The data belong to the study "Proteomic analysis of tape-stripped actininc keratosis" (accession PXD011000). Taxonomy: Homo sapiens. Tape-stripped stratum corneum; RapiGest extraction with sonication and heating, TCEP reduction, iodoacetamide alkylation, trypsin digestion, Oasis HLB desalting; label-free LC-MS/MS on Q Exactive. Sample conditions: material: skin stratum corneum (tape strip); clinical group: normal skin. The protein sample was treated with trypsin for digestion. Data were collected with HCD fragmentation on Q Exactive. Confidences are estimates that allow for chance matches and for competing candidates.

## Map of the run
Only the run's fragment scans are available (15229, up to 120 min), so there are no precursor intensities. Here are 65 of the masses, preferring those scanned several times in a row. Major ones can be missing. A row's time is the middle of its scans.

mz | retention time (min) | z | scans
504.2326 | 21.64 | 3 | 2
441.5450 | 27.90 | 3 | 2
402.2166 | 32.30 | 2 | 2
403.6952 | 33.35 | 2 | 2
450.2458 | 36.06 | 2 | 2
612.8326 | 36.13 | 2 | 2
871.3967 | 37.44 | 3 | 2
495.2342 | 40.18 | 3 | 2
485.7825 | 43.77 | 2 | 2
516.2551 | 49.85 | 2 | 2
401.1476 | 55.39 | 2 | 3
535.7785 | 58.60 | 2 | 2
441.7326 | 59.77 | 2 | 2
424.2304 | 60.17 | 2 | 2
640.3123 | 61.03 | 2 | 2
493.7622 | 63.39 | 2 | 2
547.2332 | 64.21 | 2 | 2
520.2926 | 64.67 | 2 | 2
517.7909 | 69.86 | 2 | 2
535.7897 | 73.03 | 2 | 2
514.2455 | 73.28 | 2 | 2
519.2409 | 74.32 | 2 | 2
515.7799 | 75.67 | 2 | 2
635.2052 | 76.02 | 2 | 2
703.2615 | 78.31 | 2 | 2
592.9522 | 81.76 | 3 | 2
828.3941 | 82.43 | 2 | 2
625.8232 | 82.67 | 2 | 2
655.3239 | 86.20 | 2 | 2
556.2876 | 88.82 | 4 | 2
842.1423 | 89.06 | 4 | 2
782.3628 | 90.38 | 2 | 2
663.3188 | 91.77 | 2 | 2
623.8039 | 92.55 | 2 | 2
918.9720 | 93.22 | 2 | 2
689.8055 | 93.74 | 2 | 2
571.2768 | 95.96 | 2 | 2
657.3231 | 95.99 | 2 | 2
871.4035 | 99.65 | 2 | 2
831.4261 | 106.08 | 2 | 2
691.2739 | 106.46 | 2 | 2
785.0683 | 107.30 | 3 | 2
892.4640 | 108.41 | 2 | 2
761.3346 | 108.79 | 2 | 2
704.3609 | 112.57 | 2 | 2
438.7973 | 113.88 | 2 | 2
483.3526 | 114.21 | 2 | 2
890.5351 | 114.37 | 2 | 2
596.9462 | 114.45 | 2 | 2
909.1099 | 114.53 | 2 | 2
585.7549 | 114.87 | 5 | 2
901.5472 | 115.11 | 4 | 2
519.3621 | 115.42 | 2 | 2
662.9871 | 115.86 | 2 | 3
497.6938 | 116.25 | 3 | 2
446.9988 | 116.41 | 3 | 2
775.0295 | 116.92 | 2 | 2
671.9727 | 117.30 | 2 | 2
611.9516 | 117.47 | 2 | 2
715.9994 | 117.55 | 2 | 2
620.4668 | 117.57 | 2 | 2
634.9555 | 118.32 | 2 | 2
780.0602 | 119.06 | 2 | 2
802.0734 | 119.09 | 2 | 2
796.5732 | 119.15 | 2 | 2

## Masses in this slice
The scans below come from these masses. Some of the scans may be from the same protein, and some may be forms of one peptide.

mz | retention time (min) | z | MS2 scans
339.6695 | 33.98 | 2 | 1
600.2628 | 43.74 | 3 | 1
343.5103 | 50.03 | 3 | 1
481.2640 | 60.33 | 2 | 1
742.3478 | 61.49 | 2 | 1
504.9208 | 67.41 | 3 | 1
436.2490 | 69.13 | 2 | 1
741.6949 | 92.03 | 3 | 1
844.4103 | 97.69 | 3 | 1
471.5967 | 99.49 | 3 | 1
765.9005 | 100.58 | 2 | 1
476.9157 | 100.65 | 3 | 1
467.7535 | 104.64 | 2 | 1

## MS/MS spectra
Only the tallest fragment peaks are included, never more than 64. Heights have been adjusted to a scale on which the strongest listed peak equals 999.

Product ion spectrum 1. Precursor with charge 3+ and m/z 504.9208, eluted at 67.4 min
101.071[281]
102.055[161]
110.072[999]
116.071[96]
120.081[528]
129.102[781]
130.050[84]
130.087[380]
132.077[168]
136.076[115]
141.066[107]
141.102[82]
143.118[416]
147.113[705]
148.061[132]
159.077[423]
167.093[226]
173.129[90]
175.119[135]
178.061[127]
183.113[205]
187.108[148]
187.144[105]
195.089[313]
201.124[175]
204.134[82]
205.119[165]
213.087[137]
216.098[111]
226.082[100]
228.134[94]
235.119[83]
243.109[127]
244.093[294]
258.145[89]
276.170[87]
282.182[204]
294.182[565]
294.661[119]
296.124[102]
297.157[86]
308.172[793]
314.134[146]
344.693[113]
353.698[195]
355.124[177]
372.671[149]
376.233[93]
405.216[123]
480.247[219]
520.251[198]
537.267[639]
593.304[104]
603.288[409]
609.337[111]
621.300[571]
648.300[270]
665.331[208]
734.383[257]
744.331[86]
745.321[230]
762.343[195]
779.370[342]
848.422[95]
Peak labels:
immonium Q: 101.071
immonium H: 110.072
immonium F: 120.081
y1-H2O: 129.102
y1-NH3: 130.087
a2: 143.118
y1: 147.113
internal-GH-CO: 167.093
internal-GH: 195.089
internal-PD: 213.087
internal-GE[+57.0215]-CO: 216.098
internal-GE[+57.0215]-H2O: 226.082
internal-LN: 228.134
internal-HP: 235.119
internal-NQ: 243.109
internal-GE[+57.0215]: 244.093
y2-H2O: 276.170
y2: 294.182
internal-PDT-H2O: 296.124
b3: 308.172
internal-PDT: 314.134
y3: 480.247
b5: 520.251
y4: 537.267
a6: 593.304
y10++: 603.288
b6: 621.300
y5-NH3: 648.300
y5: 665.331
b7: 734.383
y6-NH3: 762.343
y6: 779.370
b8: 848.422
Call: LGHPDTLNQGE[+57.0215]FK (prob. 90%)
Source protein: Protein S100-A9 (S100A9, P06702)

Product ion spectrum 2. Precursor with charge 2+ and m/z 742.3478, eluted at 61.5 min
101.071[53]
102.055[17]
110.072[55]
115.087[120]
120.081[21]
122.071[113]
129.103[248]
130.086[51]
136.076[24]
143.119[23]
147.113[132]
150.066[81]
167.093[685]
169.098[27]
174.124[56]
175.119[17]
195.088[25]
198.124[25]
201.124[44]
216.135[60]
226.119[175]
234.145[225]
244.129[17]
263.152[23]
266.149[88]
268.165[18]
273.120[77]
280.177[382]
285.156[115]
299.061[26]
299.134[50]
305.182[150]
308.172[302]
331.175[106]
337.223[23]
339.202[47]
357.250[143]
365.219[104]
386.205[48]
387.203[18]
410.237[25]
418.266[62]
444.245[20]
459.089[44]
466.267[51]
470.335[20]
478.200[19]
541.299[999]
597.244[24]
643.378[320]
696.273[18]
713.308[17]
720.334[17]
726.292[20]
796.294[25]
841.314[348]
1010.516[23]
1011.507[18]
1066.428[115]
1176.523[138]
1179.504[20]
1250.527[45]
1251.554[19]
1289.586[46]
Peak labels:
immonium Q: 101.071
immonium E: 102.055
immonium H: 110.072
y1-H2O: 129.103
y1-NH3: 130.086
y1: 147.113
a1: 167.093
internal-PQ-CO: 198.124
y2-H2O: 216.135
internal-PQ: 226.119
y2: 234.145
a2: 280.177
y3: 305.182
b2: 308.172
internal-PQL: 339.202
internal-PQLA: 410.237
y4: 418.266
b4: 597.244
y6: 643.378
b5: 726.292
b6: 841.314
b8: 1066.428
y10: 1176.523
b9: 1179.504
Call: H[+57.0215]LC[+57.0215]EEDPQLASK (prob. 55%); or [+57.0215]-HLC[+57.0215]EEDPQLASK (prob. 35%)
The site of the modification is ambiguous.
Source protein: Caspase recruitment domain-containing protein 18 (CARD18, P57730)

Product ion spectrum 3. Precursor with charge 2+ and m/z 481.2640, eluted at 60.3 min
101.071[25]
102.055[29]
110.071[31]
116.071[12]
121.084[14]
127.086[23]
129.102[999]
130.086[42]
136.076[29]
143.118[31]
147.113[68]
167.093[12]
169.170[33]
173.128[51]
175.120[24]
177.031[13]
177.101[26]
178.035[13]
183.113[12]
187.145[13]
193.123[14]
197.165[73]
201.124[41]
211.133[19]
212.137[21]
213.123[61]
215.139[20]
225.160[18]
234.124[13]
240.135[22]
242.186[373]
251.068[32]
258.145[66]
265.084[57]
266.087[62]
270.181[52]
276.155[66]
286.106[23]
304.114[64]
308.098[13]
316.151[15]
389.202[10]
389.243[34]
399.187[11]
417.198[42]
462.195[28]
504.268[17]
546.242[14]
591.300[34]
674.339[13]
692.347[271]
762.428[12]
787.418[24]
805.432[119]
Peak labels:
immonium E: 102.055
a1: 129.102
y1-NH3: 130.086
y1: 147.113
internal-LT-CO: 187.145
internal-LT: 215.139
a2: 242.186
y2-H2O: 258.145
b2: 270.181
y2: 276.155
internal-TSD-H2O: 286.106
internal-TSD: 304.114
internal-SDI: 316.151
y3: 389.243
internal-LTSD: 417.198
y4: 504.268
y5: 591.300
y6-H2O: 674.339
y6: 692.347
y7-H2O: 787.418
y7: 805.432
Call: [+57.0215]-VLTSDIEK (prob. 90%)
Source protein: NADP-dependent malic enzyme (ME1, P48163)

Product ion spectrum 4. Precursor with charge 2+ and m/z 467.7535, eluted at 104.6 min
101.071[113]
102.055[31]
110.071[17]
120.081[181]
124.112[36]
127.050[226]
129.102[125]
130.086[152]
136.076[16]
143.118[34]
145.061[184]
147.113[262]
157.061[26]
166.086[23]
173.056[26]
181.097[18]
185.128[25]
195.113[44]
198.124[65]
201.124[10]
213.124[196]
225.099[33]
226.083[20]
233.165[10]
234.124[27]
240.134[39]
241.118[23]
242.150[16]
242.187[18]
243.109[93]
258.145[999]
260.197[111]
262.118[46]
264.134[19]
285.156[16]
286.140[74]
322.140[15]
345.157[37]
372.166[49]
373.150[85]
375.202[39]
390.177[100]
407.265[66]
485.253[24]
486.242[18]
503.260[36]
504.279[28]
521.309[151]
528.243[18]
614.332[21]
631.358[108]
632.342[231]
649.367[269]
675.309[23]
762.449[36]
Peak labels:
immonium Q: 101.071
immonium F: 120.081
y1-H2O: 129.102
y1-NH3: 130.086
a1: 145.061
y1: 147.113
b1: 173.056
internal-NF-CO: 234.124
internal-LQ: 242.150
y2-H2O: 242.187
internal-QN: 243.109
a2: 258.145
y2: 260.197
internal-NF: 262.118
b2: 286.140
internal-NFL: 375.202
internal-QNF: 390.177
y3: 407.265
internal-LQNF: 503.260
y4-NH3: 504.279
y4: 521.309
b4: 528.243
y5-NH3: 632.342
y5: 649.367
b5: 675.309
y6: 762.449
Call: [+57.0215]-DLQNFLK (prob. 85%)
Source protein: Protein S100-A9 (S100A9, P06702)

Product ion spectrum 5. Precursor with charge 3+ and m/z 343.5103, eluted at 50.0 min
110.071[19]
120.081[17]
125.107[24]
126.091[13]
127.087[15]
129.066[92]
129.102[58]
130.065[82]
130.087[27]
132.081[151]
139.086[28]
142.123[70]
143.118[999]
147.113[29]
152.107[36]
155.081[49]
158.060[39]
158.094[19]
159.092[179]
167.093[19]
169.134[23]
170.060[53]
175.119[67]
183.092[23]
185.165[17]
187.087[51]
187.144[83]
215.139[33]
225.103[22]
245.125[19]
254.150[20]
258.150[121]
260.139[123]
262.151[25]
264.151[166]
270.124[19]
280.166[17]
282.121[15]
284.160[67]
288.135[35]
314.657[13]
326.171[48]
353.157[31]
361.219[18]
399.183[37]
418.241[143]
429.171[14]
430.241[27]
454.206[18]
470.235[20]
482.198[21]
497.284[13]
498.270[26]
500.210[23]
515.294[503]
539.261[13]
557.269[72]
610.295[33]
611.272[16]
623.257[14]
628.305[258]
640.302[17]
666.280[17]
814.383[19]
Peak labels:
immonium H: 110.071
y1-H2O: 129.102
y1-NH3: 130.087
y1: 147.113
immonium W: 159.092
a2: 187.144
b2: 215.139
y5++: 314.657
y6-NH3++: 399.183
y3: 470.235
y4-H2O: 539.261
y4: 557.269
y5-H2O: 610.295
y5-NH3: 611.272
y5: 628.305
y6: 814.383
Call: LTWASH[+57.0215]EK (prob. 70%)
Source protein: Protein S100-A9 (S100A9, P06702), if the peptide is right

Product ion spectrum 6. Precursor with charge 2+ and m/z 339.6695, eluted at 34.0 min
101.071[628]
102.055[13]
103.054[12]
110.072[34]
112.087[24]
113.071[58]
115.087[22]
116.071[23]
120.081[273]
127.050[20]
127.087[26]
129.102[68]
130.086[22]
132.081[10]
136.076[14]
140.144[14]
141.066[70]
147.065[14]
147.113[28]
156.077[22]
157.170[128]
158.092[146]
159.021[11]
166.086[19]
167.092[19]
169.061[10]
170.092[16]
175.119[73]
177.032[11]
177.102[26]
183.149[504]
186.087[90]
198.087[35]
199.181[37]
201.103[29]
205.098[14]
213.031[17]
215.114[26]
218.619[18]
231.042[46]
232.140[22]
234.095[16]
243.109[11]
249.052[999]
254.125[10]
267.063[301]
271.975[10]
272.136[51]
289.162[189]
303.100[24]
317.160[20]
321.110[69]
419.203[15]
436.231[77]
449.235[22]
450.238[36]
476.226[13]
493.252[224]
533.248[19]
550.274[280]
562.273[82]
Peak labels:
a1: 101.071
immonium R-NH3: 112.087
immonium F: 120.081
a2: 158.092
y1: 175.119
internal-GF-CO: 177.102
b2: 186.087
internal-GF: 205.098
a3: 215.114
y4++: 218.619
y2: 232.140
b3: 243.109
y3-NH3: 272.136
y3: 289.162
y4-NH3: 419.203
y4: 436.231
y5-NH3: 476.226
y5: 493.252
y6-NH3: 533.248
y6: 550.274
Call: [+57.0215]-AGGFGGR (prob. 90%)
Source protein: Keratin, type II cytoskeletal 2 epidermal (KRT2, P35908) (or a close relative)

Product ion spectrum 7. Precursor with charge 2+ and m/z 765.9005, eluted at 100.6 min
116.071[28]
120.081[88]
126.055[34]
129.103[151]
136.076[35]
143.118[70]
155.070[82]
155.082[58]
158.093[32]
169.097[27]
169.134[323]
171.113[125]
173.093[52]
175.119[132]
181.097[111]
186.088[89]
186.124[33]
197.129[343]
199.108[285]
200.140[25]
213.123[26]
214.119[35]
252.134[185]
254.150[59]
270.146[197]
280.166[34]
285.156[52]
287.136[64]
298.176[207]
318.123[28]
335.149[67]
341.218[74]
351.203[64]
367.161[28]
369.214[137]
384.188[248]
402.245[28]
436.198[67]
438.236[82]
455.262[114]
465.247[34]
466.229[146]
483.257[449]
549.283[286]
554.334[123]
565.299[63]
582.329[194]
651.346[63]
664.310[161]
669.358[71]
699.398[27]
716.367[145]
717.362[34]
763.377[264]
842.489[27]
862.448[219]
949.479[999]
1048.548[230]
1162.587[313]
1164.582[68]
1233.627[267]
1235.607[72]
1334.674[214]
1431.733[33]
Peak labels:
internal-TA-H2O: 155.082
y1-NH3: 158.093
a2: 169.134
internal-PT-CO: 171.113
internal-TA: 173.093
y1: 175.119
internal-PT-H2O: 181.097
internal-AN: 186.088
internal-NV-CO: 186.124
b2: 197.129
internal-PT: 199.108
internal-NV: 214.119
internal-PTA-H2O: 252.134
internal-PTA: 270.146
b3-H2O: 280.166
internal-ANV: 285.156
internal-TAN: 287.136
b3: 298.176
y2-NH3: 318.123
y2: 335.149
a4: 341.218
b4-H2O: 351.203
b4: 369.214
internal-PTAN: 384.188
y3: 436.198
a5: 455.262
b5-H2O: 465.247
b5-NH3: 466.229
b5: 483.257
y4: 549.283
a6: 554.334
b6-NH3: 565.299
b6: 582.329
b7-H2O: 651.346
y5: 664.310
b7: 669.358
y13++: 716.367
y6: 763.377
y7: 862.448
y8: 949.479
y9: 1048.548
y10: 1162.587
y11: 1233.627
y12: 1334.674
y13: 1431.733
Call: VPTANVSVVDLTC[+57.0215]R (prob. 99%)
Source protein: Glyceraldehyde-3-phosphate dehydrogenase (GAPDH, P04406)

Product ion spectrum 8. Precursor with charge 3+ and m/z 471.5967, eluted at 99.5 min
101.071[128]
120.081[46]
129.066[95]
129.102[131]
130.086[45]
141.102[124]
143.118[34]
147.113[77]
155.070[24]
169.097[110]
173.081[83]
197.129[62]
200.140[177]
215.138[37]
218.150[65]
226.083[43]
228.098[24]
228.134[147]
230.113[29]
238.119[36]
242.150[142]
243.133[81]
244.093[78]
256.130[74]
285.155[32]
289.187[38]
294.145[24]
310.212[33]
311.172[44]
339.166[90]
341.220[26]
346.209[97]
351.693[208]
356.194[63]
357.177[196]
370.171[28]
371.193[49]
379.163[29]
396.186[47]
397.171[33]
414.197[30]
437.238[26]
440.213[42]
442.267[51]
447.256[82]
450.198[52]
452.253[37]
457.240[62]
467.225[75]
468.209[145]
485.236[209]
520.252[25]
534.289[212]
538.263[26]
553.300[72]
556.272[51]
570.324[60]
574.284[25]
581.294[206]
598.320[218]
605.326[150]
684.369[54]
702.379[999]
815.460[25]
Peak labels:
a2: 101.071
b2: 129.066
y1-H2O: 129.102
y1-NH3: 130.086
internal-PA-CO: 141.102
y1: 147.113
internal-PA: 169.097
y2-H2O: 200.140
internal-LQ[+0.9840]-CO: 215.138
y2: 218.150
internal-NI: 228.134
internal-TGA: 230.113
internal-PAS-H2O: 238.119
b3: 242.150
internal-LQ[+0.9840]: 243.133
internal-Q[+0.9840]N: 244.093
internal-PAS: 256.130
y3: 289.187
internal-NII: 341.220
y4: 346.209
y8++: 351.693
internal-LQ[+0.9840]N: 357.177
b4: 371.193
internal-PASTG: 414.197
y5: 447.256
a5: 457.240
b5-H2O: 467.225
b5-NH3: 468.209
b5: 485.236
y6: 534.289
a6: 570.324
b6-NH3: 581.294
b6: 598.320
y7: 605.326
y8-H2O: 684.369
y8: 702.379
y9: 815.460
Call: GALQ[+0.9840]NIIPASTGAAK (prob. 90%); or GALQN[+0.9840]IIPASTGAAK (prob. 5%)
The site of the modification is ambiguous.
Source protein: Glyceraldehyde-3-phosphate dehydrogenase (GAPDH, P04406)

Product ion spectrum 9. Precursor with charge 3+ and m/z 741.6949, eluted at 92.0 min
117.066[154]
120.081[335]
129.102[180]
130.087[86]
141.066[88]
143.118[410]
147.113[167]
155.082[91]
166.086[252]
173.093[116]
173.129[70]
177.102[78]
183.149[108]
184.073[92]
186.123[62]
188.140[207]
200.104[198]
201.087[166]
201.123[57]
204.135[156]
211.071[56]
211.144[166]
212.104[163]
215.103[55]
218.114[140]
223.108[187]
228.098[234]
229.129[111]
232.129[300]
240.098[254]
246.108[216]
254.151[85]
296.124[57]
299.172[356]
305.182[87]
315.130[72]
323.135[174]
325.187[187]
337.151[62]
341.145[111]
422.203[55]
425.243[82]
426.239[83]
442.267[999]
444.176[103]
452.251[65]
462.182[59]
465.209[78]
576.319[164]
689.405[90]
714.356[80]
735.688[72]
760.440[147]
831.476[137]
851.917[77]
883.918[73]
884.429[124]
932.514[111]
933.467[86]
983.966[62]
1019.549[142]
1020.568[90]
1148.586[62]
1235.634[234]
Peak labels:
immonium F: 120.081
y1-H2O: 129.102
y1-NH3: 130.087
y1: 147.113
y2-H2O: 186.123
y2: 204.135
y4-NH3++: 218.114
a2: 229.129
b2-NH3: 240.098
y3: 305.182
b3-NH3: 341.145
y4: 452.251
parent-H2O+++: 735.688
y16++: 883.918
y8: 884.429
y17++: 933.467
y18++: 983.966
Call: [+57.0215]-QATVGDINTERPGM[+15.9949]LDFTGK (prob. 30%)
Source protein: Acyl-CoA-binding protein (DBI, P07108), if the peptide is right

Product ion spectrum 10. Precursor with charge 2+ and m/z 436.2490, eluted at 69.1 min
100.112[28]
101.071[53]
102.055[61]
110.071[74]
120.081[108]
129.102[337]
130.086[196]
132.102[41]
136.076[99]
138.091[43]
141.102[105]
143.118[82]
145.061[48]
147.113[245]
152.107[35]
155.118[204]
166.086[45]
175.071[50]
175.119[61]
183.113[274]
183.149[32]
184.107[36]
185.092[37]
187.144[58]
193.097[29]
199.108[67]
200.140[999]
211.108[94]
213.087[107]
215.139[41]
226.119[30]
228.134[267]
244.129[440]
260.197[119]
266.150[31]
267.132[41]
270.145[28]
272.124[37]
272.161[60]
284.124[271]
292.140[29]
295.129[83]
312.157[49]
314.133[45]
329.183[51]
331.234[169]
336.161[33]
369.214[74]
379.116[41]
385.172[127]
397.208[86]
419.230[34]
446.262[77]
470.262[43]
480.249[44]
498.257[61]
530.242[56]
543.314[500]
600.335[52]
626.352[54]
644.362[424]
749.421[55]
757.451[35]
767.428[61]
Peak labels:
y1-H2O: 129.102
y1-NH3: 130.086
y1: 147.113
internal-PD-CO: 185.092
internal-LT-CO: 187.144
internal-TP: 199.108
a2: 200.140
b2-NH3: 211.108
internal-PD: 213.087
internal-LT: 215.139
b2: 228.134
y2: 260.197
y5++: 272.161
internal-PDA: 284.124
b3-NH3: 312.157
internal-TPD: 314.133
b3: 329.183
y3: 331.234
internal-TPDA: 385.172
internal-PDAL: 397.208
y4: 446.262
y5: 543.314
y6-H2O: 626.352
y6: 644.362
y7: 757.451
Call: NLTPDALK (prob. 99%)
Source protein: Calpain-1 catalytic subunit (CAPN1, P07384)

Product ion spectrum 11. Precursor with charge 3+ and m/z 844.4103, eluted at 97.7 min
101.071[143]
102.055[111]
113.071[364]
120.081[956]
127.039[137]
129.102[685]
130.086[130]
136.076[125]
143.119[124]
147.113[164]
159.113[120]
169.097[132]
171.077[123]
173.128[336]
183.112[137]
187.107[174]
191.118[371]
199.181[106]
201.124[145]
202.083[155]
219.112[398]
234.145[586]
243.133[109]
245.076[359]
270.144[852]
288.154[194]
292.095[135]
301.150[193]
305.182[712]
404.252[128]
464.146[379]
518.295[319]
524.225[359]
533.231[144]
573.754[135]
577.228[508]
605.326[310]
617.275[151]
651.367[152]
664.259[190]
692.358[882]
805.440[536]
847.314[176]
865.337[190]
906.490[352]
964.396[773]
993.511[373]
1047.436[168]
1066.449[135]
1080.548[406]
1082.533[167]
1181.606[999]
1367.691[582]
Peak labels:
y1-H2O: 129.102
y1-NH3: 130.086
y1: 147.113
internal-VS-CO: 159.113
internal-VS-H2O: 169.097
internal-LS-CO: 173.128
internal-LS-H2O: 183.112
internal-VS: 187.107
internal-LS: 201.124
internal-SN: 202.083
y2: 234.145
y3-NH3: 288.154
b2: 292.095
internal-SNV: 301.150
y3: 305.182
y4: 404.252
b4: 464.146
y5: 518.295
b5: 577.228
y6: 605.326
b6: 664.259
y7: 692.358
y8: 805.440
b8-H2O: 847.314
b8: 865.337
y9: 906.490
b9: 964.396
y10: 993.511
b10-H2O: 1047.436
y11: 1080.548
y12: 1181.606
y14: 1367.691
Call: [+57.0215]-M[+15.9949]SGDLSSNVTVSVTSSTISSNVASK (prob. 60%)
Source protein: Keratin, type II cytoskeletal 2 epidermal (KRT2, P35908) (or a close relative), if the peptide is right

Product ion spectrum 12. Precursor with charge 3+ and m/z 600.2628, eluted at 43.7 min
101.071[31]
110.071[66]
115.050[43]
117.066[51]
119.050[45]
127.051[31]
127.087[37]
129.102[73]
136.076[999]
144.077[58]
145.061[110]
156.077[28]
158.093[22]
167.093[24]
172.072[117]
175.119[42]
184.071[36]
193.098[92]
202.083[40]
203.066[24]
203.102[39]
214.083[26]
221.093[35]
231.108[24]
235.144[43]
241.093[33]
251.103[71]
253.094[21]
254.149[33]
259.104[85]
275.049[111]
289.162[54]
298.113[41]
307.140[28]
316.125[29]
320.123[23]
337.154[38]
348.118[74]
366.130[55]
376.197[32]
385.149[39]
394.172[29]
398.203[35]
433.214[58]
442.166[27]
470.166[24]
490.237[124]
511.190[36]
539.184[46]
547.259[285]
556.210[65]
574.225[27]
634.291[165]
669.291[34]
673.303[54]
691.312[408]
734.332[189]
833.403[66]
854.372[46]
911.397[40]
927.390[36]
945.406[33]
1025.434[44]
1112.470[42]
Peak labels:
b1: 115.050
internal-GS-CO: 117.066
internal-GS-H2O: 127.051
immonium Y: 136.076
a2: 144.077
internal-GS: 145.061
y1-NH3: 158.093
b2: 172.072
y1: 175.119
internal-GSG-H2O: 184.071
internal-GY-CO: 193.098
internal-GSG: 202.083
internal-GY: 221.093
a3: 231.108
b3-H2O: 241.093
b3: 259.104
y3: 289.162
b4-H2O: 298.113
b4: 316.125
y9-H2O++: 337.154
y4: 376.197
y5: 433.214
y6: 490.237
y7: 547.259
b8-H2O: 556.210
b8: 574.225
y8: 634.291
b9-H2O: 669.291
y9-H2O: 673.303
y9: 691.312
y10: 854.372
y11: 911.397
b13-H2O: 927.390
b13: 945.406
y13: 1025.434
y14: 1112.470
Call: [+57.0215]-GGSGGGGSISGGGYGSGGGSGGR (prob. 40%)
Source protein: Keratin, type II cytoskeletal 2 epidermal (KRT2, P35908) (or a close relative), if the peptide is right

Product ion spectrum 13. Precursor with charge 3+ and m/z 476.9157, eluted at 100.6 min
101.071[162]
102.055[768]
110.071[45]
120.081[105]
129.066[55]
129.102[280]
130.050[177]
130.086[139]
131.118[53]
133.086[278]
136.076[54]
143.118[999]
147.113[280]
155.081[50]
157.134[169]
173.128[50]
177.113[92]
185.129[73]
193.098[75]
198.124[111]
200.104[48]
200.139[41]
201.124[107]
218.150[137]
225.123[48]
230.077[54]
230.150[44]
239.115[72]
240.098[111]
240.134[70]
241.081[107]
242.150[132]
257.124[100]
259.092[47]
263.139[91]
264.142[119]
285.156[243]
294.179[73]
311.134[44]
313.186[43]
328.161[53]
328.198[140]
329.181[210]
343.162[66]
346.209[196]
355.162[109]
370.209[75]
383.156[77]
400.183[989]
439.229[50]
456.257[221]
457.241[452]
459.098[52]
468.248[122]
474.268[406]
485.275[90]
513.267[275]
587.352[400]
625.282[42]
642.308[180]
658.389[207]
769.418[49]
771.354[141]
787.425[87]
Peak labels:
immonium Q: 101.071
immonium E: 102.055
y1-H2O: 129.102
y1-NH3: 130.086
a1: 143.118
y1: 147.113
internal-AL-CO: 157.134
internal-AL: 185.129
internal-QA: 200.104
y2-H2O: 200.139
y2-NH3: 201.124
y2: 218.150
internal-ND: 230.077
internal-EE-H2O: 241.081
internal-LQ: 242.150
internal-QQ: 257.124
internal-EE: 259.092
b2: 285.156
y5++: 294.179
internal-ALQ: 313.186
internal-QQA: 328.161
y3-H2O: 328.198
y3-NH3: 329.181
internal-NDL: 343.162
y3: 346.209
internal-LQQ: 370.209
b3-NH3: 383.156
b3: 400.183
y4-H2O: 456.257
y4-NH3: 457.241
y4: 474.268
a4: 485.275
b4: 513.267
y5: 587.352
b5-NH3: 625.282
b5: 642.308
y6: 658.389
y7-H2O: 769.418
b6: 771.354
y7: 787.425
Call: [+57.0215]-LNDLEEALQQAK (prob. 75%)
Source protein: Keratin, type II cytoskeletal 2 epidermal (KRT2, P35908) (or a close relative), if the peptide is right

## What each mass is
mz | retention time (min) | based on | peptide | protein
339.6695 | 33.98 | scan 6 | [+57.0215]-AGGFGGR | KRT2 (or a close relative)
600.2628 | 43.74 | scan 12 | [+57.0215]-GGSGGGGSISGGGYGSGGGSGGR (only a guess) | KRT2 (or a close relative), if the peptide is right
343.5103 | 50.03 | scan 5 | LTWASH[+57.0215]EK (uncertain) | S100A9, if the peptide is right
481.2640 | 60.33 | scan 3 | [+57.0215]-VLTSDIEK | ME1
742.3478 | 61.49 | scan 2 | H[+57.0215]LC[+57.0215]EEDPQLASK (site uncertain) | CARD18
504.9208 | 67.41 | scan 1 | LGHPDTLNQGE[+57.0215]FK | S100A9
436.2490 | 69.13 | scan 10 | NLTPDALK | CAPN1
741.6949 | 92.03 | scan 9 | [+57.0215]-QATVGDINTERPGM[+15.9949]LDFTGK (only a guess) | DBI, if the peptide is right
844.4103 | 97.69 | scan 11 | [+57.0215]-M[+15.9949]SGDLSSNVTVSVTSSTISSNVASK (uncertain) | KRT2 (or a close relative), if the peptide is right
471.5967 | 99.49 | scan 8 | GALQ[+0.9840]NIIPASTGAAK (site uncertain) | GAPDH
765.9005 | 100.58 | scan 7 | VPTANVSVVDLTC[+57.0215]R | GAPDH
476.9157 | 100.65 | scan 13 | [+57.0215]-LNDLEEALQQAK (uncertain) | KRT2 (or a close relative), if the peptide is right
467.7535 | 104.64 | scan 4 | [+57.0215]-DLQNFLK | S100A9

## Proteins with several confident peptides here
- Scans 1 and 4: 2 peptides of Protein S100-A9 (S100A9, P06702). These scans cover residues 26-38 and 44-50 of its 114 residues. Scan 5 may belong here too.
- Scans 7 and 8: 2 peptides of Glyceraldehyde-3-phosphate dehydrogenase (GAPDH, P04406). These scans cover residues 201-215 and 235-248 of its 335 residues.